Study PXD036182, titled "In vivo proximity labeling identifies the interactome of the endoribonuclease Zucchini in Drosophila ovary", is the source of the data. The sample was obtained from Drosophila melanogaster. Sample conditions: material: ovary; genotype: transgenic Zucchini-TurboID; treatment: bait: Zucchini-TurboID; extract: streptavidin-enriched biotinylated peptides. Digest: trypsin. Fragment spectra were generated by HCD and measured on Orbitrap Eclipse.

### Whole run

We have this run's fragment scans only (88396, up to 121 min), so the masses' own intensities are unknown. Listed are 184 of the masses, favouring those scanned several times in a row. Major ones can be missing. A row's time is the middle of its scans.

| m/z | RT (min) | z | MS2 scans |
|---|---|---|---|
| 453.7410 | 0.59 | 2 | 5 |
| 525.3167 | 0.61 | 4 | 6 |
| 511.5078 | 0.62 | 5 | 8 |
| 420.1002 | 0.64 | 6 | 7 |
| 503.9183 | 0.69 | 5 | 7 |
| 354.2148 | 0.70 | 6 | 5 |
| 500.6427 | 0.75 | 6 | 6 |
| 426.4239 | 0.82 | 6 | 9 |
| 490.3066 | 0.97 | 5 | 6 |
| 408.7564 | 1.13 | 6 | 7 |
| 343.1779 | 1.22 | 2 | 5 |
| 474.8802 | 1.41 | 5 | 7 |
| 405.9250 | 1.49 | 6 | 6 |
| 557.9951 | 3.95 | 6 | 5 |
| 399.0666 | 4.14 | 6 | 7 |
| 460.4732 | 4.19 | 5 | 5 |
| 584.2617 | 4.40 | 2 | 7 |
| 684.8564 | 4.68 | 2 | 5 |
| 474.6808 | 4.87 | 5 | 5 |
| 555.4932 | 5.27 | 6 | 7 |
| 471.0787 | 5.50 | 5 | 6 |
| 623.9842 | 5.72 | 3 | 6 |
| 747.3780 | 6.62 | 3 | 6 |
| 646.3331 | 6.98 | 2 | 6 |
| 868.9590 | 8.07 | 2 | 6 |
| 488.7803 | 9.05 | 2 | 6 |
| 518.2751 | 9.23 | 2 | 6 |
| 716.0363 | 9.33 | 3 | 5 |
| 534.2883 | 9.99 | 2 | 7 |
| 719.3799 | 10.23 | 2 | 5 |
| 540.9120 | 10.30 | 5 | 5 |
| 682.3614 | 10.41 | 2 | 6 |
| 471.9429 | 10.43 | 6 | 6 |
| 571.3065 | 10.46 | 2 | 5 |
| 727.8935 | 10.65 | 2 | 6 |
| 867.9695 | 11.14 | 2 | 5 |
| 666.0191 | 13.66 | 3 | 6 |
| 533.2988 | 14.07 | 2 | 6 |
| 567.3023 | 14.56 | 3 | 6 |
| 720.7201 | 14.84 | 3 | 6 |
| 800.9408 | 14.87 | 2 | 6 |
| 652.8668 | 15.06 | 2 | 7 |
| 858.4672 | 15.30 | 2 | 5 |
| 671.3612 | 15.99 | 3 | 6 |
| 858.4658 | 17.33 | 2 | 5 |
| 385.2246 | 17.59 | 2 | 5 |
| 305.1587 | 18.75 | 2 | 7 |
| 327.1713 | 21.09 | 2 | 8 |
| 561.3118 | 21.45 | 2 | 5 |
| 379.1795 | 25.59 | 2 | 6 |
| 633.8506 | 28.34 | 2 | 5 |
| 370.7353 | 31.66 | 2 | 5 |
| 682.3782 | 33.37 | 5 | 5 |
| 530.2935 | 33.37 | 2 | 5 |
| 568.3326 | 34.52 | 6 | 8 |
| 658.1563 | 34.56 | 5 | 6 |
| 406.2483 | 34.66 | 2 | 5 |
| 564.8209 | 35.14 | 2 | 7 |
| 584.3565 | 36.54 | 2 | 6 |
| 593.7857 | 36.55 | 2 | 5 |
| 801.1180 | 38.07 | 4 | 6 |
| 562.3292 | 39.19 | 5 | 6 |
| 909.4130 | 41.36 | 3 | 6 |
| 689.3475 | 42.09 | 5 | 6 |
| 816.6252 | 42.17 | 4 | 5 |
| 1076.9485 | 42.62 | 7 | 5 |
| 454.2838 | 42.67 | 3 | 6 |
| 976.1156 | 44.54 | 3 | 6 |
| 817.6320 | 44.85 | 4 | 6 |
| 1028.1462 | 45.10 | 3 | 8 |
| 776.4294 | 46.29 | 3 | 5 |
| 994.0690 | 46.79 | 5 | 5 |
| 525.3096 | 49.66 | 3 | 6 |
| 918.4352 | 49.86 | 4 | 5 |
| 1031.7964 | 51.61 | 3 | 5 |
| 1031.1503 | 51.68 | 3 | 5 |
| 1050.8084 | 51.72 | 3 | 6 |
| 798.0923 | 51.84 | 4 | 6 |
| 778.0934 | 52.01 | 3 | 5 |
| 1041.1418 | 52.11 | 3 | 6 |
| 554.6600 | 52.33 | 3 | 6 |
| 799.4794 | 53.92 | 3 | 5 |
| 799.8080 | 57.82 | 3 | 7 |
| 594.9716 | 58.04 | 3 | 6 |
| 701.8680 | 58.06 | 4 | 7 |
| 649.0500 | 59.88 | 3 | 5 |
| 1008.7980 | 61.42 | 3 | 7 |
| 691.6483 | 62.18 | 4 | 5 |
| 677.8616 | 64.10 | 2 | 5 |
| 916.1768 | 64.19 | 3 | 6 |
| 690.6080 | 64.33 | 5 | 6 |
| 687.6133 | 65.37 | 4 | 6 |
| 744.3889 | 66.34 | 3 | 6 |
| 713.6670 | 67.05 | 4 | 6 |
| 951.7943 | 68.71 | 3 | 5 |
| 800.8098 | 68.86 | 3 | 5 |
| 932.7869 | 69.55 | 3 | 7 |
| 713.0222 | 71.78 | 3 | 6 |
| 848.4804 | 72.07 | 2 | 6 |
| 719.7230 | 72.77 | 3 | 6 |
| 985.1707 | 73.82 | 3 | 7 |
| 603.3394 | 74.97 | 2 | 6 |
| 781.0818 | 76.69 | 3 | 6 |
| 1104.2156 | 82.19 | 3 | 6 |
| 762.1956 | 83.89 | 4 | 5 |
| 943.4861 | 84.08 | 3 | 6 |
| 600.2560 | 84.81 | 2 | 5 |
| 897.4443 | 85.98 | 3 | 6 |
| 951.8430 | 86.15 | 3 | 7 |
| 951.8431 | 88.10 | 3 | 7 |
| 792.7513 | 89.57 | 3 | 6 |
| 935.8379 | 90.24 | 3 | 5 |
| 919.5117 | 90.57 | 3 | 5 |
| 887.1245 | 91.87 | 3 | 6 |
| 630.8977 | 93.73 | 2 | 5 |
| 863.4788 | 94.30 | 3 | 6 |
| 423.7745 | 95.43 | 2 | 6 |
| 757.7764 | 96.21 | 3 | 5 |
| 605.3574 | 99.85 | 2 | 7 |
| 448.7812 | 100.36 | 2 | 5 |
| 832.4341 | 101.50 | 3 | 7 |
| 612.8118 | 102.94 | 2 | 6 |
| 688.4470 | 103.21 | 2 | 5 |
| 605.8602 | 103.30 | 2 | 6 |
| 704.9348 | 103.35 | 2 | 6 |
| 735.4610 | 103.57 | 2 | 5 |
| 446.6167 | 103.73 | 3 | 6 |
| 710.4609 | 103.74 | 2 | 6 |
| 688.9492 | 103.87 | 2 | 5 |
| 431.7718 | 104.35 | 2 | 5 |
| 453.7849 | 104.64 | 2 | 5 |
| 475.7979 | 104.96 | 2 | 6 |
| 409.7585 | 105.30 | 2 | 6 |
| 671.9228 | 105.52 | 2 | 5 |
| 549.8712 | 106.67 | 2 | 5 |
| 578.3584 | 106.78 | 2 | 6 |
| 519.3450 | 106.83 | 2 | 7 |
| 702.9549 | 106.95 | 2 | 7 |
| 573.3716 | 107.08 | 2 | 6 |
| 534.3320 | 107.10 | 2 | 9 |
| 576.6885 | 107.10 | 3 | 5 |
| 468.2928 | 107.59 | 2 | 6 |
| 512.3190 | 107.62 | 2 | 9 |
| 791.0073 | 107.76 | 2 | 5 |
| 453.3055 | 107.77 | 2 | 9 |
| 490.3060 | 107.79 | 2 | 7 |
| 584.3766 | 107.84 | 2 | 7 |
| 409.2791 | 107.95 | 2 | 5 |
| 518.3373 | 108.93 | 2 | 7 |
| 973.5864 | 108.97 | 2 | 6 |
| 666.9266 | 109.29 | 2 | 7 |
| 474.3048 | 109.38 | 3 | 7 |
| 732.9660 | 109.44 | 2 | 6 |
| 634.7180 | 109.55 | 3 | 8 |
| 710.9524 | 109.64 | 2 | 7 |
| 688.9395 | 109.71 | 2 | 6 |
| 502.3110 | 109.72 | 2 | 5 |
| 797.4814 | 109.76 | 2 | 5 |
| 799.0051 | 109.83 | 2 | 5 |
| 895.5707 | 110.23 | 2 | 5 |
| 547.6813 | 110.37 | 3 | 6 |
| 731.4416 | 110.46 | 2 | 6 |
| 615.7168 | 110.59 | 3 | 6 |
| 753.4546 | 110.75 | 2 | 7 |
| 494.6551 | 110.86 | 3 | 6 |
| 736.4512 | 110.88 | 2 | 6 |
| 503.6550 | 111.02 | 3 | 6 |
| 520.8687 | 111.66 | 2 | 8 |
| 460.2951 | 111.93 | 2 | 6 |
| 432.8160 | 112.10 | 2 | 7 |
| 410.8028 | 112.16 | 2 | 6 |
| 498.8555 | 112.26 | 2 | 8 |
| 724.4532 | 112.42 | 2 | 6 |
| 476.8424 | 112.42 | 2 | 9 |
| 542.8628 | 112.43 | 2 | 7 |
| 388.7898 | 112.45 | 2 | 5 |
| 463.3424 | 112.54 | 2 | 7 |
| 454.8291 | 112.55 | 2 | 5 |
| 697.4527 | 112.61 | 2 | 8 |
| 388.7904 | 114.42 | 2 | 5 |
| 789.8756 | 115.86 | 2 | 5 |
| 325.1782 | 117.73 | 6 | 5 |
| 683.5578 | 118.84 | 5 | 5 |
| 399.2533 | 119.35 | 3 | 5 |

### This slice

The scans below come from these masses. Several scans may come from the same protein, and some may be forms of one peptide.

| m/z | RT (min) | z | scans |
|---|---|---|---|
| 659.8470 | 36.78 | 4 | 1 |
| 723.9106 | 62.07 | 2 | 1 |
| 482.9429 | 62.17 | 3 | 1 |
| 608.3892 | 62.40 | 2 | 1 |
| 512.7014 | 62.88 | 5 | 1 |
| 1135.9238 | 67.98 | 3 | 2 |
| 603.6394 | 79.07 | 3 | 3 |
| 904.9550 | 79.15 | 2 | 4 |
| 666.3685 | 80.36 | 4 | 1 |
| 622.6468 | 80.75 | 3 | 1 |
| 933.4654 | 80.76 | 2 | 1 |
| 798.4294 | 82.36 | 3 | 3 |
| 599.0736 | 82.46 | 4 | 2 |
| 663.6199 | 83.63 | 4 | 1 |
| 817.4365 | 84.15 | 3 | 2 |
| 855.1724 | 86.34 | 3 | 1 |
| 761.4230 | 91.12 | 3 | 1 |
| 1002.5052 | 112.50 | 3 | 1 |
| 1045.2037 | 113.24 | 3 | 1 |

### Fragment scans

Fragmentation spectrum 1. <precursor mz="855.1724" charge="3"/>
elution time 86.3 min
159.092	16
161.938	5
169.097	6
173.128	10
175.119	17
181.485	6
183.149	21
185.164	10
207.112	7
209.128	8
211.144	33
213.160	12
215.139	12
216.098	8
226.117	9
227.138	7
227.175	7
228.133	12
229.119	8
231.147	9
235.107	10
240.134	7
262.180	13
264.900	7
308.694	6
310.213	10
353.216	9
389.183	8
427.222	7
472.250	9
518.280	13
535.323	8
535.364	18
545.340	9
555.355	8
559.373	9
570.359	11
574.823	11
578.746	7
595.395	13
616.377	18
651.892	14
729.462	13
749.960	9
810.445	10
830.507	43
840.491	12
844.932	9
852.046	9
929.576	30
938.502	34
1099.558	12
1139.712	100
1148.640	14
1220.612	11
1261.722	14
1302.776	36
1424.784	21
Potential peptides: no peptide assigned

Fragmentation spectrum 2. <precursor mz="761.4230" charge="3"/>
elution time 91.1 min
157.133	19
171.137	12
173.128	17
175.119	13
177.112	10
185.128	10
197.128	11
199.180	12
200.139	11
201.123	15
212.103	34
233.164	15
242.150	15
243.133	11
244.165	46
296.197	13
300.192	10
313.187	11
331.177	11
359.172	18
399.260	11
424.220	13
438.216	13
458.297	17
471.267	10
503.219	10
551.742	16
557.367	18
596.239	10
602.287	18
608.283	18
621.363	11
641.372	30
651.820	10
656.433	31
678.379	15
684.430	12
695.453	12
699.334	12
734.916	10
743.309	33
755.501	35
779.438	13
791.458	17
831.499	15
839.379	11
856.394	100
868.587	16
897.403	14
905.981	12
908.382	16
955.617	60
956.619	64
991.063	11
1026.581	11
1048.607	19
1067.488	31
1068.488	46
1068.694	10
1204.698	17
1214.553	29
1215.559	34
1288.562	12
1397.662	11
Potential peptides: {"NNTEHFIPNFISLVVVTLPK": 0.99}
Protein: ORM1-like protein (ORMDL, Q9VP04)
Interpreted peaks: y2 (244.165) | internal SLV (300.192) | internal PNF (359.172) | internal SLVV (399.260) | y4 (458.297) | y5 (557.367) | b5 (596.239) | y6 (656.433) | b6 (743.309) | y7 (755.501) | b7 (856.394) | y8 (868.587) | y9 (955.617) | y9 isotope (956.619) | b9 (1067.488) | y10 (1068.694) | b10 (1214.553) | b10 isotope (1215.559)

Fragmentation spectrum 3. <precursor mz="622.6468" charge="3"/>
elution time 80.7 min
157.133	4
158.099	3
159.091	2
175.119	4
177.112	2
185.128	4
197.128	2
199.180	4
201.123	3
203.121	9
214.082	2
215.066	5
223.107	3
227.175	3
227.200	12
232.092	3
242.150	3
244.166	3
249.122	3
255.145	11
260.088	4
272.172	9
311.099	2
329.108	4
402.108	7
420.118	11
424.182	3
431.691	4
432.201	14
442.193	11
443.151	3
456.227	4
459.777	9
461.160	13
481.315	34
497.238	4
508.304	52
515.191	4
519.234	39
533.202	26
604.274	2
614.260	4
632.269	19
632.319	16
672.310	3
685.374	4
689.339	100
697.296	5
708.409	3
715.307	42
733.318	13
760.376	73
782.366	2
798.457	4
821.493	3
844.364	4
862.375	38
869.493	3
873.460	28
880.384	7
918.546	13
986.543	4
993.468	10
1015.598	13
Potential peptides: {"[Carbamidomethyl]-DSC[Carbamidomethyl]LVTFLLAGISC[Carbamidomethyl]PR": 0.70}
Protein: Staphylococcal nuclease domain-containing protein 1 (Tudor-SN, Q9W0S7), if the peptide is right
Interpreted peaks: internal LA-CO (157.133) | y1 (175.119) | internal LA (185.128) | internal LL-CO (199.180) | internal VT (201.123) | internal LL (227.175) | a2 (232.092) | internal LAG (242.150) | internal TF (249.122) | y2-NH3 (255.145) | b2 (260.088) | y2 (272.172) | b3-H2O (402.108) | b3 (420.118) | y3 (432.201) | b4-H2O (515.191) | y4 (519.234) | b4 (533.202) | a5 (604.274) | b5-H2O (614.260) | b5 (632.269) | y5 (632.319) | y6-NH3 (672.310) | y6 (689.339) | b6-H2O (715.307) | b6 (733.318) | y7 (760.376) | b7-H2O (862.375) | y8 (873.460) | b7 (880.384) | y9 (986.543) | b8 (993.468)

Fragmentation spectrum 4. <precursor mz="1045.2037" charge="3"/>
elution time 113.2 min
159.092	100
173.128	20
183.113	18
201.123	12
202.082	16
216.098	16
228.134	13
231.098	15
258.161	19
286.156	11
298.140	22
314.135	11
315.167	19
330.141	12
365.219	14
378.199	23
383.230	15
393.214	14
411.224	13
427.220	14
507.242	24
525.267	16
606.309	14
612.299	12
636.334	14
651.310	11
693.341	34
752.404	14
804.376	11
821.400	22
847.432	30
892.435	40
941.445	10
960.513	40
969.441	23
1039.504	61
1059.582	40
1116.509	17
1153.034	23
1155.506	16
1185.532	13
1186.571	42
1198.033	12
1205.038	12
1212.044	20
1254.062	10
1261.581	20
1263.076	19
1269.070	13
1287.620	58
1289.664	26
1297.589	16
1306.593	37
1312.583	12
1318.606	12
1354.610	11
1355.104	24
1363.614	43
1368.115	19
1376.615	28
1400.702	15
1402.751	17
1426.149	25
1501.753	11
Potential peptides: {"KVNYENVIVTEITETLTFFAQSVESGSK": 0.99}
Protein: Staphylococcal nuclease domain-containing protein 1 (Tudor-SN, Q9W0S7)
Interpreted peaks: internal QSV (315.167) | y4 (378.199) | y5 (507.242) | y6 (606.309) | b11-H2O²⁺ (636.334) | y7 (693.341) | b13²⁺ (752.404) | y8-NH3 (804.376) | y8 (821.400) | b7 (847.432) | y9 (892.435) | b8 (960.513) | y10 (1039.504) | b9 (1059.582) | y11 (1186.571) | y12 (1287.620) | b11 (1289.664) | y13 (1400.702) | b12 (1402.751) | y14 (1501.753)

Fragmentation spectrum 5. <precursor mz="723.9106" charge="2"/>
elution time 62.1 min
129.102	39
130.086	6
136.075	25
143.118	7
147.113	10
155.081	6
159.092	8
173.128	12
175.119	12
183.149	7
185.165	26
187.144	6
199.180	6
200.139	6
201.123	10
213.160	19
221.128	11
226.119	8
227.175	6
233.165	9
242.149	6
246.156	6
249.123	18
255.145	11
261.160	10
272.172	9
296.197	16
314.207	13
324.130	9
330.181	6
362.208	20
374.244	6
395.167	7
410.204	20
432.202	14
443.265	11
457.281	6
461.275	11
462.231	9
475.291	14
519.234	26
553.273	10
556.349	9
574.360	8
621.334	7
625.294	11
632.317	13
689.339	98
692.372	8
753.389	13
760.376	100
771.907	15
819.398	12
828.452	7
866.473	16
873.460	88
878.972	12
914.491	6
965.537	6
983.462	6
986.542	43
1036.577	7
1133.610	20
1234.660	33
Potential peptides: {"LVTFLLAGISC[Carbamidomethyl]PR": 0.99}
Protein: Staphylococcal nuclease domain-containing protein 1 (Tudor-SN, Q9W0S7)
Interpreted peaks: internal VT-CO (173.128) | y1 (175.119) | a2 (185.165) | internal LL-CO (199.180) | internal VT (201.123) | b2 (213.160) | internal TF-CO (221.128) | internal LL (227.175) | internal FL-CO (233.165) | internal LAG (242.149) | internal TF (249.123) | y2-NH3 (255.145) | internal FL (261.160) | y2 (272.172) | b3-H2O (296.197) | b3 (314.207) | internal TFL (362.208) | internal FLL (374.244) | y3 (432.202) | b4-H2O (443.265) | b4 (461.275) | internal TFLL (475.291) | y4 (519.234) | b5-H2O (556.349) | b5 (574.360) | y5 (632.317) | y6 (689.339) | y7 (760.376) | y8 (873.460) | y9 (986.542) | y10 (1133.610) | y11 (1234.660)

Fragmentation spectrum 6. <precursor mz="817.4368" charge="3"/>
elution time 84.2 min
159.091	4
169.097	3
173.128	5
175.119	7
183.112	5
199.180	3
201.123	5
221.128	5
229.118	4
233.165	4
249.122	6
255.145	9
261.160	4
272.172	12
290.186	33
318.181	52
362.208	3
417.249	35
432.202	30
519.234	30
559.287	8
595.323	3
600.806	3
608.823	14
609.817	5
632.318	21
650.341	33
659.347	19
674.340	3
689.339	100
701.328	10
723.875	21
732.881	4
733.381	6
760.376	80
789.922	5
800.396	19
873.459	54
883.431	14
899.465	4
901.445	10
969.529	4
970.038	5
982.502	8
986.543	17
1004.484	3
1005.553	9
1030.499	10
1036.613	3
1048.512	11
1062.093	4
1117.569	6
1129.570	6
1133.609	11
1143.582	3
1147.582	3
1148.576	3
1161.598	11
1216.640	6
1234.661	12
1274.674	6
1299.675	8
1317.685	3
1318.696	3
Against scan 5, this peptide measures about 1003.48 Da heavier. Shared peaks include scan 5's y4, y5, y6, y7, y8, y9, y10 and y11. Shifted by that mass: that scan's b2 to 1216.640 (b10 here), b3 to 1317.685 (b11 here).
Potential peptides: {"[Carbamidomethyl]-IFVPKDSC[Carbamidomethyl]LVTFLLAGISC[Carbamidomethyl]PR": 0.70}
Protein: Staphylococcal nuclease domain-containing protein 1 (Tudor-SN, Q9W0S7), if the peptide is right
Interpreted peaks: internal VT-CO (173.128) | y1 (175.119) | internal VT-H2O (183.112) | internal VT (201.123) | internal TF-CO (221.128) | internal FL-CO (233.165) | internal TF (249.122) | y2-NH3 (255.145) | internal FL (261.160) | y2 (272.172) | a2 (290.186) | b2 (318.181) | internal TFL (362.208) | b3 (417.249) | y3 (432.202) | y4 (519.234) | b9²⁺ (559.287) | b10²⁺ (608.823) | y5 (632.318) | b11-H2O²⁺ (650.341) | b11²⁺ (659.347) | y6 (689.339) | internal PKDSC[Carbamidomethyl]L (701.328) | b12-H2O²⁺ (723.875) | b12²⁺ (732.881) | b12²⁺ isotope (733.381) | y7 (760.376) | y8 (873.459) | y9 (986.543) | b8 (1004.484) | b9 (1117.569) | y10 (1133.609) | b10 (1216.640) | y11 (1234.661) | b11-H2O (1299.675) | b11 (1317.685) | b11 isotope (1318.696)

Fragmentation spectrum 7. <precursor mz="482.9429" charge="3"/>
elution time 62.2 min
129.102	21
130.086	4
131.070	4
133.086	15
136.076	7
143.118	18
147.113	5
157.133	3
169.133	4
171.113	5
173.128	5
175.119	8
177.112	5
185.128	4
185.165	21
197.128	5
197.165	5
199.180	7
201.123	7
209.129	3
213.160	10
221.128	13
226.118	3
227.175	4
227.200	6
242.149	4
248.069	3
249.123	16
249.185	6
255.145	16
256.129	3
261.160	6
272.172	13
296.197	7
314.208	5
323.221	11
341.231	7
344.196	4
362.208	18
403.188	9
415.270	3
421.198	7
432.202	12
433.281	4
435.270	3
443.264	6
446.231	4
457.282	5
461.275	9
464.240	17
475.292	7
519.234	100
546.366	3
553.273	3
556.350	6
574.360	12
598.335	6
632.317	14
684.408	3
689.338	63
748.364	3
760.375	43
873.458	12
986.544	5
The same neutral mass as scan 5, in a different charge state and at about the same time. The peaks in common include that scan's y2, y3, y4, y5, y6, y7, y8 and y9.
Potential peptides: {"LVTFLLAGISC[Carbamidomethyl]PR": 0.99}
Protein: Staphylococcal nuclease domain-containing protein 1 (Tudor-SN, Q9W0S7)
Interpreted peaks: internal GI-CO (143.118) | internal LA-CO (157.133) | internal GI (171.113) | internal VT-CO (173.128) | y1 (175.119) | internal LA (185.128) | a2 (185.165) | internal LL-CO (199.180) | internal VT (201.123) | b2 (213.160) | internal TF-CO (221.128) | internal LL (227.175) | internal LAG (242.149) | internal SC[Carbamidomethyl] (248.069) | internal TF (249.123) | y2-NH3 (255.145) | internal FL (261.160) | y2 (272.172) | b3-H2O (296.197) | b3 (314.208) | internal TFL-H2O (344.196) | internal TFL (362.208) | y3 (432.202) | a4 (433.281) | b4-H2O (443.264) | b4 (461.275) | internal TFLL (475.292) | y4 (519.234) | a5 (546.366) | b5-H2O (556.350) | b5 (574.360) | y5 (632.317) | y6 (689.338) | y7 (760.375) | y8 (873.458) | y9 (986.544)

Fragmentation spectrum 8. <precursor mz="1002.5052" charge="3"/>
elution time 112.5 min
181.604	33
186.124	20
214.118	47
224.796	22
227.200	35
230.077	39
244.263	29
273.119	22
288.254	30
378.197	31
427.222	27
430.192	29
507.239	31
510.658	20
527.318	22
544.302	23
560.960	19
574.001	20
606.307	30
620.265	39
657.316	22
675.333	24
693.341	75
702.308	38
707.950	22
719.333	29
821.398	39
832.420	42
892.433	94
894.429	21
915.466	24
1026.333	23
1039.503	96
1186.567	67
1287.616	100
Relative to scan 4, the neutral mass is about 128.10 Da lighter. Recurring here: scan 4's y5, y6, y7, y8, y9, y10, y11 and y12. Moved by the same mass: that scan's b7 to 719.333 (b6 here), b8 to 832.420 (b7 here).
Potential peptides: {"VNYENVIVTEITETLTFFAQSVESGSK": 0.99}
Protein: Staphylococcal nuclease domain-containing protein 1 (Tudor-SN, Q9W0S7)
Interpreted peaks: a2 (186.124) | b2 (214.118) | y4 (378.197) | y5 (507.239) | y6 (606.307) | b5 (620.265) | y7-H2O (675.333) | y7 (693.341) | b6-NH3 (702.308) | b6 (719.333) | y8 (821.398) | b7 (832.420) | y9 (892.433) | y10 (1039.503) | y11 (1186.567) | y12 (1287.616)

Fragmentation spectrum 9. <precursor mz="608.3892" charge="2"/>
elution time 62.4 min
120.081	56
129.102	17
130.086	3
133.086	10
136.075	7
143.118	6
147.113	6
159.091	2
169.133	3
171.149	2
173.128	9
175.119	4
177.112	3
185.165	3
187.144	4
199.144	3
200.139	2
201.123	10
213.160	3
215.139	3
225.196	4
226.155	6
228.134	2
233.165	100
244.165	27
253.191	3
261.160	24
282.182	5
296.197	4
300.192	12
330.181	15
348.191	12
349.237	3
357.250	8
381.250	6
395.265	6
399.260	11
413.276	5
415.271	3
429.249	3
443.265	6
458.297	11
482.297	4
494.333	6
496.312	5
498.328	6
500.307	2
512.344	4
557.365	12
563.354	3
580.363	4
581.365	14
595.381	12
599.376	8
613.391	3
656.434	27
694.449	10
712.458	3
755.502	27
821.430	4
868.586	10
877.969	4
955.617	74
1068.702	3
Against scan 2, this peptide measures about 1066.48 Da lighter. Shared peaks include scan 2's y2, y4, y5, y6, y7, y8, y9 and y10.
Potential peptides: {"FISLVVVTLPK": 0.99}
Protein: ORM1-like protein (ORMDL, Q9VP04)
Interpreted peaks: immonium F (120.081) | y1-H2O (129.102) | y1-NH3 (130.086) | y1 (147.113) | internal VV-CO (171.149) | internal IS-CO (173.128) | internal LV-CO (185.165) | internal TL-CO (187.144) | internal VV (199.144) | internal IS (201.123) | internal LV (213.160) | internal TL (215.139) | y2-H2O (226.155) | a2 (233.165) | y2 (244.165) | b2 (261.160) | internal SLV-H2O (282.182) | internal SLV (300.192) | b3-H2O (330.181) | b3 (348.191) | y3 (357.250) | internal SLVV (399.260) | internal ISLV (413.276) | b4-H2O (443.265) | y4 (458.297) | y5 (557.365) | y6 (656.434) | y7 (755.502) | y8 (868.586) | y9 (955.617) | y10 (1068.702)

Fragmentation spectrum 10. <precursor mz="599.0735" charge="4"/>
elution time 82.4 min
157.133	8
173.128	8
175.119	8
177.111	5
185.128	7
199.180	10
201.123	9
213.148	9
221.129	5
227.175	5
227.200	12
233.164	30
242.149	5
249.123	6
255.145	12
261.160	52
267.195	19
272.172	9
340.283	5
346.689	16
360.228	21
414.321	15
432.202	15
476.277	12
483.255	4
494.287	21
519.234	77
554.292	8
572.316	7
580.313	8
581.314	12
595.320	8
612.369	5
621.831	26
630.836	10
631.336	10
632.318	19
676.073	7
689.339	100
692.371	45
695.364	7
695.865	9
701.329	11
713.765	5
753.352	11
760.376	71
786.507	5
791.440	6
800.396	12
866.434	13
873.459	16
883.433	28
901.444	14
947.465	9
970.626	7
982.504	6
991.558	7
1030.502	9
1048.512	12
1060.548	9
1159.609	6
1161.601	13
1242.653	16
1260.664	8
Against scan 7, the neutral mass is about 946.46 Da heavier. The peaks in common include that scan's y1, y2, y3, y4, y5, y6, y7 and y8. Shifted by that mass: scan 7's b2 to 1159.609 (b10 here), b3 to 1260.664 (b11 here).
Potential peptides: {"IFVPKDSC[Carbamidomethyl]LVTFLLAGISC[Carbamidomethyl]PR": 0.99}
Protein: Staphylococcal nuclease domain-containing protein 1 (Tudor-SN, Q9W0S7)
Interpreted peaks: internal LA-CO (157.133) | internal VT-CO (173.128) | y1 (175.119) | internal LA (185.128) | internal LL-CO (199.180) | internal VT (201.123) | internal TF-CO (221.129) | internal LL (227.175) | a2 (233.164) | internal LAG (242.149) | internal TF (249.123) | y2-NH3 (255.145) | b2 (261.160) | y2 (272.172) | b3 (360.228) | y3 (432.202) | y4 (519.234) | b10²⁺ (580.313) | b11-H2O²⁺ (621.831) | b11²⁺ (630.836) | b11²⁺ isotope (631.336) | y5 (632.318) | y6 (689.339) | b12-H2O²⁺ (695.364) | b12-H2O²⁺ isotope (695.865) | internal PKDSC[Carbamidomethyl]L (701.329) | y7 (760.376) | y8 (873.459) | b8 (947.465) | b9 (1060.548) | b10 (1159.609) | b11-H2O (1242.653) | b11 (1260.664)

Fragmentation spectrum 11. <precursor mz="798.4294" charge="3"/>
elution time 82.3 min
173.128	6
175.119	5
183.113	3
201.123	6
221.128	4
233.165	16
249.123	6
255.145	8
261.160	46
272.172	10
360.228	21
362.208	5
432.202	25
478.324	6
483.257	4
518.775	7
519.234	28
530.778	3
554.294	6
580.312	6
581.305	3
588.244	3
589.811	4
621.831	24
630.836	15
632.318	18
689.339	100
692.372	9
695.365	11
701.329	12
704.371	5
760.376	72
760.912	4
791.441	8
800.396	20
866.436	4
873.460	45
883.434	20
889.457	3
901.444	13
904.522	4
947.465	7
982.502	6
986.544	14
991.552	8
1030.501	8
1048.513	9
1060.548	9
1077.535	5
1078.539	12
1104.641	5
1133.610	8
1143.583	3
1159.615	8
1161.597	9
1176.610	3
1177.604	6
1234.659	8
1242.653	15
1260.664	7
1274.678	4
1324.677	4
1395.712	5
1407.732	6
The same neutral mass as scan 10, at another charge and at about the same time. Shared peaks include that scan's y1, y2, y3, y4, y5, y6, y7 and y8.
Potential peptides: {"IFVPKDSC[Carbamidomethyl]LVTFLLAGISC[Carbamidomethyl]PR": 0.99}
Protein: Staphylococcal nuclease domain-containing protein 1 (Tudor-SN, Q9W0S7)
Interpreted peaks: internal VT-CO (173.128) | y1 (175.119) | internal VT-H2O (183.113) | internal VT (201.123) | internal TF-CO (221.128) | a2 (233.165) | internal TF (249.123) | y2-NH3 (255.145) | b2 (261.160) | y2 (272.172) | b3 (360.228) | internal TFL (362.208) | y3 (432.202) | y4 (519.234) | b9²⁺ (530.778) | b10²⁺ (580.312) | internal PKDSC[Carbamidomethyl] (588.244) | b11-H2O²⁺ (621.831) | b11²⁺ (630.836) | y5 (632.318) | y6 (689.339) | b12-H2O²⁺ (695.365) | internal PKDSC[Carbamidomethyl]L (701.329) | b12²⁺ (704.371) | y7 (760.376) | b13²⁺ (760.912) | y8 (873.460) | b8 (947.465) | y9 (986.544) | b9 (1060.548) | y10 (1133.610) | b10 (1159.615) | y11 (1234.659) | b11-H2O (1242.653) | b11 (1260.664) | b12 (1407.732)
Probable second peptide in the scan: EIHSTGAGLVAAALISIVPGYISR (3+, m/z 799.12): y6 (692.372) | y7 (791.441) | b9 (866.436) | y8 (904.522) | y9 (991.552) | y10 (1104.641)

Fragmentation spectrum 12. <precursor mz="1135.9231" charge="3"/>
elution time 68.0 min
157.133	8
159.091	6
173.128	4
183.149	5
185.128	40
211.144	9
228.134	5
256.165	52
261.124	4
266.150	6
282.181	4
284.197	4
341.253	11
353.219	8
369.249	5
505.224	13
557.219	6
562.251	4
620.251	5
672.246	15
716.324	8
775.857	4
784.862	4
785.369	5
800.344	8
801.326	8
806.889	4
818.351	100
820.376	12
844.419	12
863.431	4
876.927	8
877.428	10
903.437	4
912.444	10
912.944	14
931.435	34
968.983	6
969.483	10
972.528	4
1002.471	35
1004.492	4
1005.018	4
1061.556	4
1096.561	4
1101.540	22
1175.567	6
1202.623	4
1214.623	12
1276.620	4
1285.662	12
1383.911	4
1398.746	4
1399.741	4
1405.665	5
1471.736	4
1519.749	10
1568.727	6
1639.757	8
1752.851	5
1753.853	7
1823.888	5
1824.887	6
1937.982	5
Potential peptides: {"LAALPPAFSSEKPYATEYALALVALPTDNEDK": 0.90}
Protein: Staphylococcal nuclease domain-containing protein 1 (Tudor-SN, Q9W0S7)
Interpreted peaks: a2 (157.133) | internal LP-CO (183.149) | b2 (185.128) | internal LP (211.144) | b3 (256.165) | internal PY (261.124) | internal PPA (266.150) | internal ALP (282.181) | internal ALV (284.197) | a4 (341.253) | internal AALP (353.219) | b4 (369.249) | y4 (505.224) | internal PTDNE (557.219) | internal PYATE (562.251) | y5 (620.251) | internal PTDNED (672.246) | y7-H2O (800.344) | y7-NH3 (801.326) | y7 (818.351) | y8 (931.435) | b18²⁺ (968.983) | b18²⁺ isotope (969.483) | y9 (1002.471) | b21²⁺ (1096.561) | y10 (1101.540) | y11 (1214.623) | y12 (1285.662) | y13 (1398.746) | y13 isotope (1399.741)

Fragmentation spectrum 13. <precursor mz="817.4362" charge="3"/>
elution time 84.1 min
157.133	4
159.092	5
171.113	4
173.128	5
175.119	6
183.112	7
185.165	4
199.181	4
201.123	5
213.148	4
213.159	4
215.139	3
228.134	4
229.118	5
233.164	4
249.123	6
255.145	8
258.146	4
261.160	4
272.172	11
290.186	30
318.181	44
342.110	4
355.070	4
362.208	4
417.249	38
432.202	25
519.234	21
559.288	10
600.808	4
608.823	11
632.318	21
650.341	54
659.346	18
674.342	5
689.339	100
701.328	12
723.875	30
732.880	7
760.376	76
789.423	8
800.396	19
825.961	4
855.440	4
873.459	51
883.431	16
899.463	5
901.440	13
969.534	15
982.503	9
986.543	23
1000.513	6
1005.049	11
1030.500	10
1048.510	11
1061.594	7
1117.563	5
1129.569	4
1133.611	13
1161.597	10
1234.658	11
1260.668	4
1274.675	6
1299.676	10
Against scan 11, the neutral mass is about 57.02 Da heavier. Shared peaks include scan 11's y4, y5, y6, y7, y8, y9, y10 and y11. Moved by the same mass, divided by the ion's charge: scan 11's b2 to 318.181, b3 to 417.249, b9 to 1117.563, b9²⁺ to 559.288, b10²⁺ to 608.823.
Potential peptides: {"[Carbamidomethyl]-IFVPKDSC[Carbamidomethyl]LVTFLLAGISC[Carbamidomethyl]PR": 0.90}
Protein: Staphylococcal nuclease domain-containing protein 1 (Tudor-SN, Q9W0S7)
Interpreted peaks: b1 (171.113) | internal VT-CO (173.128) | y1 (175.119) | internal VT-H2O (183.112) | internal LV-CO (185.165) | internal VT (201.123) | internal LV (213.159) | internal FL-CO (233.164) | internal TF (249.123) | y2-NH3 (255.145) | internal GIS (258.146) | internal FL (261.160) | y2 (272.172) | a2 (290.186) | b2 (318.181) | internal TFL (362.208) | b3 (417.249) | y3 (432.202) | y4 (519.234) | b9²⁺ (559.288) | b10²⁺ (608.823) | y5 (632.318) | b11-H2O²⁺ (650.341) | b11²⁺ (659.346) | y6 (689.339) | internal PKDSC[Carbamidomethyl]L (701.328) | b12-H2O²⁺ (723.875) | b12²⁺ (732.880) | y7 (760.376) | b13²⁺ (789.423) | y8 (873.459) | y9 (986.543) | b9 (1117.563) | y10 (1133.611) | y11 (1234.658) | b11-H2O (1299.676)

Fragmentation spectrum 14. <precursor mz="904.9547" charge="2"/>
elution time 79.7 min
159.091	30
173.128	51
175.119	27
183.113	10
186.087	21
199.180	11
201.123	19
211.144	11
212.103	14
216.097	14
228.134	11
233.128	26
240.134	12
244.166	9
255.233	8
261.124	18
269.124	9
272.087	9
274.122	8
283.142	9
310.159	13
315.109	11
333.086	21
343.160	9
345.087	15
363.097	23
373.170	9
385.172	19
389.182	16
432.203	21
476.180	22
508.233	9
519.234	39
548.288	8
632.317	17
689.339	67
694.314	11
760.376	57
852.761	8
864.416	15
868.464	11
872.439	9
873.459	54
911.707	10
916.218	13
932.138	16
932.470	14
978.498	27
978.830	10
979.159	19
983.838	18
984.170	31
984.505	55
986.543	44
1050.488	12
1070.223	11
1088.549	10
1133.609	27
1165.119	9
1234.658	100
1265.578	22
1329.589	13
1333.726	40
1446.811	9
Relative to scan 7, this peptide measures about 362.09 Da heavier. Recurring here: scan 7's y1, y3, y4, y5, y6, y7, y8 and y9.
Potential peptides: {"DSC[Carbamidomethyl]LVTFLLAGISC[Carbamidomethyl]PR": 0.99}
Protein: Staphylococcal nuclease domain-containing protein 1 (Tudor-SN, Q9W0S7)
Interpreted peaks: internal VT-CO (173.128) | y1 (175.119) | internal VT-H2O (183.113) | internal VT (201.123) | internal C[Carbamidomethyl]L (274.122) | b3-H2O (345.087) | b3 (363.097) | y3 (432.203) | b4 (476.180) | y4 (519.234) | y5 (632.317) | y6 (689.339) | y7 (760.376) | y8 (873.459) | y9 (986.543) | y10 (1133.609) | y11 (1234.658) | y12 (1333.726) | y13 (1446.811)

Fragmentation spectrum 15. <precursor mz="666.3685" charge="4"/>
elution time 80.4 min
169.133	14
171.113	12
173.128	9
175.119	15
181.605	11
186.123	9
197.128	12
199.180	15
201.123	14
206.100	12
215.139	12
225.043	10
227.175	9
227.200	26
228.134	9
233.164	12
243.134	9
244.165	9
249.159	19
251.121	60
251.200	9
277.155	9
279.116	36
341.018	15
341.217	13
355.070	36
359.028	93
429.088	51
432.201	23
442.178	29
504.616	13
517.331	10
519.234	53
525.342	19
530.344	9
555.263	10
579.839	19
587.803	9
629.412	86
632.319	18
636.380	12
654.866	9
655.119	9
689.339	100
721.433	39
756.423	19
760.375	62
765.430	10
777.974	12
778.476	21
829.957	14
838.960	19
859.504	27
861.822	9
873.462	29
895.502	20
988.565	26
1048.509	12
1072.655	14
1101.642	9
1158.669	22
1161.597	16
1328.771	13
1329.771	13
Against scan 13, this peptide measures about 212.16 Da heavier. Shared peaks include scan 13's y1, y3, y4, y5, y6, y7 and y8. Shifted by that mass, divided by the ion's charge: that scan's b2 to 530.344 (b4 here), b3 to 629.412 (b5 here), b11²⁺ to 765.430 (b13²⁺ here), b12²⁺ to 838.960 (b14²⁺ here), b13²⁺ to 895.502 (b15²⁺ here).
Potential peptides: {"LRIFVPKDSC[Carbamidomethyl]LVTFLLAGISC[Carbamidomethyl]PR": 0.98}
Protein: Staphylococcal nuclease domain-containing protein 1 (Tudor-SN, Q9W0S7)
Interpreted peaks: y1 (175.119) | y3 (432.201) | y4 (519.234) | b4 (530.344) | b5 (629.412) | y5 (632.319) | y6 (689.339) | b13-H2O²⁺ (756.423) | y7 (760.375) | b13²⁺ (765.430) | b14-H2O²⁺ (829.957) | b14²⁺ (838.960) | y8 (873.462) | b15²⁺ (895.502)
Probable second peptide in the scan: MFYLIGLGLGDLKDITVK (3+, m/z 666.05): b2 (279.116) | b3 (442.178) | b4 (555.263) | y9 (988.565) | y10 (1101.642) | y11 (1158.669) | y13 (1328.771)

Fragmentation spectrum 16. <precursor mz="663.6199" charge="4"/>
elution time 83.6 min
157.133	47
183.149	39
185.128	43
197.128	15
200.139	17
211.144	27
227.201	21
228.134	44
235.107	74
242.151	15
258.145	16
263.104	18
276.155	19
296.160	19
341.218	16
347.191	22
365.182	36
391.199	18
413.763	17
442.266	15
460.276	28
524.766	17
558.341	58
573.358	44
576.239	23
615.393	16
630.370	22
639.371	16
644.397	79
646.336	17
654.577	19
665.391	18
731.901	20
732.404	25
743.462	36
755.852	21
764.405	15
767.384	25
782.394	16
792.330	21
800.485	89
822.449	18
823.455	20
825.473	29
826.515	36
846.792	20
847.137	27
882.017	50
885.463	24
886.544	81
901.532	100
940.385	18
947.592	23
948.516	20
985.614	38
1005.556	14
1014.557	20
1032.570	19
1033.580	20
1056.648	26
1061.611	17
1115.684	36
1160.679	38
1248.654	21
Potential peptides: {"LAEAFRLFLQGEGYAVGTLQKLAR": 0.90}
Protein: GH02495p (MESK2, Q8T0V2)
Interpreted peaks: a2 (157.133) | b2 (185.128) | b3-H2O (296.160) | y5 (615.393) | y14²⁺ (731.901) | y14²⁺ isotope (732.404) | y23³⁺ (846.792) | y8 (886.544) | b8 (948.516) | y9 (985.614) | y10 (1056.648) | b9 (1061.611)

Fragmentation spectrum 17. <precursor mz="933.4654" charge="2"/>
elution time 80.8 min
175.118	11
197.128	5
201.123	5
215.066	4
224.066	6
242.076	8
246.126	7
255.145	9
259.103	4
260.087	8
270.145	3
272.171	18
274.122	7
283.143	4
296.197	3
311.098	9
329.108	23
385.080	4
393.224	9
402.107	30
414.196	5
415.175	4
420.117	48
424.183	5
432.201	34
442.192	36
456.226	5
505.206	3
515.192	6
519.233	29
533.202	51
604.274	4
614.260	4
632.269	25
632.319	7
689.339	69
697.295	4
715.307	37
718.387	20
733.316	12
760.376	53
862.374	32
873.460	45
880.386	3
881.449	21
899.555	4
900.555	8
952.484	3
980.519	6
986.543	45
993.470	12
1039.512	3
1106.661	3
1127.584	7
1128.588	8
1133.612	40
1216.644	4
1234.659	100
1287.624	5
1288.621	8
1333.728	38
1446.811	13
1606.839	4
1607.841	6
Compared with scan 14, the neutral mass is about 57.02 Da heavier. The peaks in common include that scan's y6, y7, y8, y9, y10, y11, y12 and y13. Moved by the same mass: scan 14's b3 to 420.117, b4 to 533.202.
Potential peptides: {"[Carbamidomethyl]-DSC[Carbamidomethyl]LVTFLLAGISC[Carbamidomethyl]PR": 0.65, "D[Carbamidomethyl]SC[Carbamidomethyl]LVTFLLAGISC[Carbamidomethyl]PR": 0.05}
Positional isomers that this scan does not fully resolve.
Protein: Staphylococcal nuclease domain-containing protein 1 (Tudor-SN, Q9W0S7), if the peptide is right
Interpreted peaks for the leading candidate: y1 (175.118) | internal VT (201.123) | b2-H2O (242.076) | internal C[Carbamidomethyl]L-CO (246.126) | y2-NH3 (255.145) | b2 (260.087) | y2 (272.171) | internal C[Carbamidomethyl]L (274.122) | b3-H2O (402.107) | y3-NH3 (415.175) | b3 (420.117) | y3 (432.201) | a4 (505.206) | b4-H2O (515.192) | y4 (519.233) | b4 (533.202) | a5 (604.274) | b5-H2O (614.260) | b5 (632.269) | y5 (632.319) | y6 (689.339) | b6-H2O (715.307) | b6 (733.316) | y7 (760.376) | b7-H2O (862.374) | y8 (873.460) | b7 (880.386) | y9 (986.543) | b8 (993.470) | y10 (1133.612) | y11-H2O (1216.644) | y11 (1234.659) | y12 (1333.728) | y13 (1446.811) | y14 (1606.839) | y14 isotope (1607.841)

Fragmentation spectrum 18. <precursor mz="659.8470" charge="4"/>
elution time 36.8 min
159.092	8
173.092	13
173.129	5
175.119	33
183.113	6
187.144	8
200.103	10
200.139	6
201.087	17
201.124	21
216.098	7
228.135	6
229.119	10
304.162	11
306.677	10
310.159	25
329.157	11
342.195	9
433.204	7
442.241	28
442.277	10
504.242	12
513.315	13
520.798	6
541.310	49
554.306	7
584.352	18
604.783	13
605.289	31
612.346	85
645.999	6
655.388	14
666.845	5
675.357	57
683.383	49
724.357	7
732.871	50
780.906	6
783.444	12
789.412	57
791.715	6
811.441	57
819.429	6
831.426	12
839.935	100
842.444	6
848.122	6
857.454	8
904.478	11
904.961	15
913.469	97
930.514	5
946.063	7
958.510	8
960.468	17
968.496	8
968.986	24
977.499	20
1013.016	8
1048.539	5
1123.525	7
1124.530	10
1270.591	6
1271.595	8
Potential peptides: {"RGDLVAAQFTLDNQWYRAKVER": 0.99}
Protein: Staphylococcal nuclease domain-containing protein 1 (Tudor-SN, Q9W0S7)
Interpreted peaks: immonium W (159.092) | y1 (175.119) | internal AQ (200.103) | internal AK (200.139) | internal DL-CO (201.124) | internal DL (229.119) | y2 (304.162) | b6²⁺ (306.677) | b3 (329.157) | b7²⁺ (342.195) | b4 (442.241) | y4-H2O (513.315) | b5 (541.310) | y8²⁺ (554.306) | y5-H2O (584.352) | b6 (612.346) | a7 (655.388) | y10-NH3²⁺ (666.845) | y10²⁺ (675.357) | b7 (683.383) | y11-NH3²⁺ (724.357) | y11²⁺ (732.871) | y12-NH3²⁺ (780.906) | a8 (783.444) | y12²⁺ (789.412) | b8 (811.441) | y13-NH3²⁺ (831.426) | y13²⁺ (839.935) | y14-NH3²⁺ (904.961) | y14²⁺ (913.469) | a9 (930.514) | b9 (958.510) | y15-H2O²⁺ (968.496) | y15-NH3²⁺ (968.986) | y15²⁺ (977.499) | y16²⁺ (1013.016) | y17²⁺ (1048.539)

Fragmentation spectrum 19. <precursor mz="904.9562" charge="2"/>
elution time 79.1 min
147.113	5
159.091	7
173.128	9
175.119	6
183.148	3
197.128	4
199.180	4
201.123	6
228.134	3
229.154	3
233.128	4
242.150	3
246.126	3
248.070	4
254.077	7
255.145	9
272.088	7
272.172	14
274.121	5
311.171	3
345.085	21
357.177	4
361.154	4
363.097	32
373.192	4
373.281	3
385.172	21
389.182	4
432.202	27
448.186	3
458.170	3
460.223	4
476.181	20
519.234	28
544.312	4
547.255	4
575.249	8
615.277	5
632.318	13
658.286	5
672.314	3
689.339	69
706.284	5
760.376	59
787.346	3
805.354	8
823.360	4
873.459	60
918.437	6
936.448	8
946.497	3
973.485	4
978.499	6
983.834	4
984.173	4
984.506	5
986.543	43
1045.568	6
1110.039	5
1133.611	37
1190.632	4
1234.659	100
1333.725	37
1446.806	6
Same precursor as scan 14. Recurring here: scan 14's y6, y7, y8, y9, y10, y11, y12 and y13.
Potential peptides: {"DSC[Carbamidomethyl]LVTFLLAGISC[Carbamidomethyl]PR": 0.99}
Protein: Staphylococcal nuclease domain-containing protein 1 (Tudor-SN, Q9W0S7)
Interpreted peaks: internal VT-CO (173.128) | y1 (175.119) | internal VT (201.123) | internal LAG (242.150) | internal C[Carbamidomethyl]L-CO (246.126) | internal SC[Carbamidomethyl] (248.070) | y2-NH3 (255.145) | y2 (272.172) | internal C[Carbamidomethyl]L (274.121) | b3-H2O (345.085) | internal SC[Carbamidomethyl]L (361.154) | b3 (363.097) | internal C[Carbamidomethyl]LV (373.192) | y3 (432.202) | a4 (448.186) | b4-H2O (458.170) | internal SC[Carbamidomethyl]LV (460.223) | b4 (476.181) | y4 (519.234) | a5 (547.255) | b5 (575.249) | y5 (632.318) | b6-H2O (658.286) | y6-NH3 (672.314) | y6 (689.339) | y7 (760.376) | b7-H2O (805.354) | b7 (823.360) | y8 (873.459) | b8-H2O (918.437) | b8 (936.448) | y9 (986.543) | y10 (1133.611) | y11 (1234.659) | y12 (1333.725) | y13 (1446.806)

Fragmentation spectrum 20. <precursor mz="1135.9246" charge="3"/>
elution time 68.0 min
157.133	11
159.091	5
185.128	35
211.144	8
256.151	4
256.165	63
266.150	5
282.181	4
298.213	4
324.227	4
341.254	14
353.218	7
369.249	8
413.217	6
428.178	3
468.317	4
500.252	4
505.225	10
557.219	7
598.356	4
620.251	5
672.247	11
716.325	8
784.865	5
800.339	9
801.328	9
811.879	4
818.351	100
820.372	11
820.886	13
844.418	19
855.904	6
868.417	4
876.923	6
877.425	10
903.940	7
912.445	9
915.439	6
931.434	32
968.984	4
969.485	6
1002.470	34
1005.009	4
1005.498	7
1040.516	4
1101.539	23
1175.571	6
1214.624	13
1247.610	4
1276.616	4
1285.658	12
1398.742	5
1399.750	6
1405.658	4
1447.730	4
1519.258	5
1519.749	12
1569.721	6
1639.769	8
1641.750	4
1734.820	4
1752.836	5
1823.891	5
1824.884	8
The same precursor as scan 12 and at about the same time. Shared peaks include that scan's y5, y7, y8, y9, y10, y11, y12 and y13.
Potential peptides: {"LAALPPAFSSEKPYATEYALALVALPTDNEDK": 0.90}
Protein: Staphylococcal nuclease domain-containing protein 1 (Tudor-SN, Q9W0S7)
Interpreted peaks: a2 (157.133) | b2 (185.128) | internal LP (211.144) | b3 (256.165) | internal PPA (266.150) | internal ALP (282.181) | internal LAL (298.213) | a4 (341.254) | internal AALP (353.218) | b4 (369.249) | internal PPAF (413.217) | internal PTDN (428.178) | internal PPAFS (500.252) | y4 (505.225) | internal PTDNE (557.219) | y5 (620.251) | internal PTDNED (672.247) | y7-H2O (800.339) | y7-NH3 (801.328) | y7 (818.351) | y8 (931.434) | b18²⁺ (968.984) | b18²⁺ isotope (969.485) | y9 (1002.470) | y19-NH3²⁺ (1040.516) | y10 (1101.539) | y11 (1214.624) | y12 (1285.658) | y13 (1398.742) | y13 isotope (1399.750) | y28²⁺ (1519.258) | y28²⁺ isotope (1519.749)

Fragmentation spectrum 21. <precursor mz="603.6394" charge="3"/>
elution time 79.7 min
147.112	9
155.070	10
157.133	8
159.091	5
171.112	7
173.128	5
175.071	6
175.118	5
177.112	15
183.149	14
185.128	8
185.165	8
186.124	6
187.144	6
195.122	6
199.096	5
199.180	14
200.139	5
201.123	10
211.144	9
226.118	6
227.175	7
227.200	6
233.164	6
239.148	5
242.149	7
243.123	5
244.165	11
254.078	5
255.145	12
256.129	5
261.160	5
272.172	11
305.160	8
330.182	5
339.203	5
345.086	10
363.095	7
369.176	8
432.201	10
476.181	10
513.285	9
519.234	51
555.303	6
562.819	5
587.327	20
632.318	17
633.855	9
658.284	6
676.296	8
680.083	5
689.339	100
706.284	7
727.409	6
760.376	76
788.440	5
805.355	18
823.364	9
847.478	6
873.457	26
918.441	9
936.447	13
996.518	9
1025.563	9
The same neutral mass as scan 19, at another charge. The peaks in common include scan 19's y1, y2, y3, y4, y5, y6, y7 and y8.
Potential peptides: {"DSC[Carbamidomethyl]LVTFLLAGISC[Carbamidomethyl]PR": 0.99}
Protein: Staphylococcal nuclease domain-containing protein 1 (Tudor-SN, Q9W0S7)
Interpreted peaks: internal LA-CO (157.133) | internal GI (171.112) | internal VT-CO (173.128) | a2 (175.071) | y1 (175.118) | internal LA (185.128) | internal LL-CO (199.180) | internal VT (201.123) | internal LL (227.175) | internal FL-CO (233.164) | internal LAG (242.149) | y2-NH3 (255.145) | internal FL (261.160) | y2 (272.172) | b3-H2O (345.086) | b3 (363.095) | y3 (432.201) | b4 (476.181) | y4 (519.234) | y5 (632.318) | b6-H2O (658.284) | b6 (676.296) | y6 (689.339) | y7 (760.376) | b7-H2O (805.355) | b7 (823.364) | y8 (873.457) | b8-H2O (918.441) | b8 (936.447)

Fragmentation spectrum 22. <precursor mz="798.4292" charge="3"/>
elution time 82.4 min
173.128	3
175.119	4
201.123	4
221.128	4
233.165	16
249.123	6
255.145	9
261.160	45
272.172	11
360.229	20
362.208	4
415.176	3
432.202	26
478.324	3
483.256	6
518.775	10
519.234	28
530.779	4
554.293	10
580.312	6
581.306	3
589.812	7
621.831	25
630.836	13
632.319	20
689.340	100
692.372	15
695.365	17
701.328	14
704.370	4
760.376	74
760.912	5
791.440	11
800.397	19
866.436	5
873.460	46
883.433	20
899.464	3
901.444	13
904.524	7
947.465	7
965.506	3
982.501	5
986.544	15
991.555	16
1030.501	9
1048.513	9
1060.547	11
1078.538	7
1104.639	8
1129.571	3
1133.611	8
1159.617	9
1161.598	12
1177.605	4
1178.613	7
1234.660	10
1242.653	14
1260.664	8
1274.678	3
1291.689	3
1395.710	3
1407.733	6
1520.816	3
Same precursor as scan 11 and at about the same time. Shared peaks include scan 11's y4, y5, y6, y7, y8, y9, y10 and y11.
Potential peptides: {"IFVPKDSC[Carbamidomethyl]LVTFLLAGISC[Carbamidomethyl]PR": 0.99}
Protein: Staphylococcal nuclease domain-containing protein 1 (Tudor-SN, Q9W0S7)
Interpreted peaks: internal VT-CO (173.128) | y1 (175.119) | internal VT (201.123) | internal TF-CO (221.128) | a2 (233.165) | internal TF (249.123) | y2-NH3 (255.145) | b2 (261.160) | y2 (272.172) | b3 (360.229) | internal TFL (362.208) | y3-NH3 (415.176) | y3 (432.202) | y4 (519.234) | b9²⁺ (530.779) | b10²⁺ (580.312) | b11-H2O²⁺ (621.831) | b11²⁺ (630.836) | y5 (632.319) | y6 (689.340) | b12-H2O²⁺ (695.365) | internal PKDSC[Carbamidomethyl]L (701.328) | b12²⁺ (704.370) | y7 (760.376) | b13²⁺ (760.912) | y8 (873.460) | b8 (947.465) | y9 (986.544) | b9 (1060.547) | y10 (1133.611) | b10 (1159.617) | y11 (1234.660) | b11-H2O (1242.653) | b11 (1260.664) | b12 (1407.733) | b13 (1520.816)
Probable second peptide in the scan: EIHSTGAGLVAAALISIVPGYISR (3+, m/z 799.12): y6 (692.372) | y7 (791.440) | b9 (866.436) | y8 (904.524) | b10 (965.506) | y9 (991.555) | y10 (1104.639) | b13 (1178.613)

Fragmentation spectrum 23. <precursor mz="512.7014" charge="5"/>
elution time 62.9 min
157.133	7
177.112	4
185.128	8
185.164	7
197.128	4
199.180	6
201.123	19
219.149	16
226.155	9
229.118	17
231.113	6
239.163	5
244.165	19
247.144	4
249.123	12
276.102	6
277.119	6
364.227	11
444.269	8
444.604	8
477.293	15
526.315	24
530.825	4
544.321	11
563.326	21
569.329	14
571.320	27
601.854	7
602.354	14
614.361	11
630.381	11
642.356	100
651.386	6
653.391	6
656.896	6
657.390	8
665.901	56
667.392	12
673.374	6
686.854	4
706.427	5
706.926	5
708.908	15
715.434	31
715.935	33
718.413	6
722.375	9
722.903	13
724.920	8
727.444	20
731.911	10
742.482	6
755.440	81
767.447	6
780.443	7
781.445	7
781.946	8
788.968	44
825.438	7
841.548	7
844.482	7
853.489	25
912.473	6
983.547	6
Potential peptides: {"ALRTEAIVEFVASGSRLRIFVPK": 0.99}
Protein: Staphylococcal nuclease domain-containing protein 1 (Tudor-SN, Q9W0S7)
Interpreted peaks: a2 (157.133) | b2 (185.128) | internal VP (197.128) | internal VE-CO (201.123) | internal FV-CO (219.149) | y2-H2O (226.155) | internal VE (229.118) | y2 (244.165) | internal FV (247.144) | internal EF-CO (249.123) | internal EF (277.119) | y12³⁺ (444.269) | y12³⁺ isotope (444.604) | y13³⁺ (477.293) | y14³⁺ (526.315) | y15³⁺ (569.329) | b5 (571.320) | y16³⁺ (602.354) | a6 (614.361) | y11²⁺ (630.381) | b6 (642.356) | y12-H2O²⁺ (656.896) | y12-NH3²⁺ (657.390) | y12²⁺ (665.901) | y13-H2O²⁺ (706.427) | y13-NH3²⁺ (706.926) | y13²⁺ (715.434) | y13²⁺ isotope (715.935) | a7 (727.444) | b7 (755.440) | y14²⁺ (788.968) | y15-H2O²⁺ (844.482) | y15²⁺ (853.489) | b9 (983.547)

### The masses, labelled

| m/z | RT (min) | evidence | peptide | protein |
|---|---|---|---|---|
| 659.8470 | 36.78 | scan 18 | RGDLVAAQFTLDNQWYRAKVER | Tudor-SN |
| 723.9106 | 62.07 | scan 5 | LVTFLLAGISC[Carbamidomethyl]PR | Tudor-SN |
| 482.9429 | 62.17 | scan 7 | LVTFLLAGISC[Carbamidomethyl]PR | Tudor-SN |
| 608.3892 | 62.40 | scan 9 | FISLVVVTLPK | ORMDL |
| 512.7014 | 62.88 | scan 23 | ALRTEAIVEFVASGSRLRIFVPK | Tudor-SN |
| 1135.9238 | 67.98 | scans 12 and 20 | LAALPPAFSSEKPYATEYALALVALPTDNEDK | Tudor-SN |
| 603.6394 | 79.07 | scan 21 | DSC[Carbamidomethyl]LVTFLLAGISC[Carbamidomethyl]PR | Tudor-SN |
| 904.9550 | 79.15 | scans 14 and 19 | DSC[Carbamidomethyl]LVTFLLAGISC[Carbamidomethyl]PR | Tudor-SN |
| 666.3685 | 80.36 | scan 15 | LRIFVPKDSC[Carbamidomethyl]LVTFLLAGISC[Carbamidomethyl]PR | Tudor-SN |
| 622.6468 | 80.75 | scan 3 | [Carbamidomethyl]-DSC[Carbamidomethyl]LVTFLLAGISC[Carbamidomethyl]PR (uncertain) | Tudor-SN, if the peptide is right |
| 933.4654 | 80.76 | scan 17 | [Carbamidomethyl]-DSC[Carbamidomethyl]LVTFLLAGISC[Carbamidomethyl]PR (uncertain) | Tudor-SN, if the peptide is right |
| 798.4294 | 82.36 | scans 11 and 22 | IFVPKDSC[Carbamidomethyl]LVTFLLAGISC[Carbamidomethyl]PR | Tudor-SN |
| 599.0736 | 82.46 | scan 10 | IFVPKDSC[Carbamidomethyl]LVTFLLAGISC[Carbamidomethyl]PR | Tudor-SN |
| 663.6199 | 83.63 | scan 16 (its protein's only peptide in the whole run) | LAEAFRLFLQGEGYAVGTLQKLAR | MESK2 (rests on one peptide) |
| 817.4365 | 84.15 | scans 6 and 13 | [Carbamidomethyl]-IFVPKDSC[Carbamidomethyl]LVTFLLAGISC[Carbamidomethyl]PR | Tudor-SN |
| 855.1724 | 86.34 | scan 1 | not assigned | - |
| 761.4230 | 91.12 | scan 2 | NNTEHFIPNFISLVVVTLPK | ORMDL |
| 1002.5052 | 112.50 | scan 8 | VNYENVIVTEITETLTFFAQSVESGSK | Tudor-SN |
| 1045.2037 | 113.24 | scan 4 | KVNYENVIVTEITETLTFFAQSVESGSK | Tudor-SN |

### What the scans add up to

- Scans 2 and 9: 2 peptides of ORM1-like protein (ORMDL, Q9VP04). These scans cover residues 120-139 of its 154 residues.
- Scans 4, 5, 7, 8, 10, 11, 12, 13, 14, 15, 18, 19, 20, 21, 22 and 23: 9 peptides of Staphylococcal nuclease domain-containing protein 1 (Tudor-SN, Q9W0S7). These scans cover residues 534-572, 699-726, 752-773 and 797-828 of its 926 residues. Scans 3, 6 and 17 may belong here too.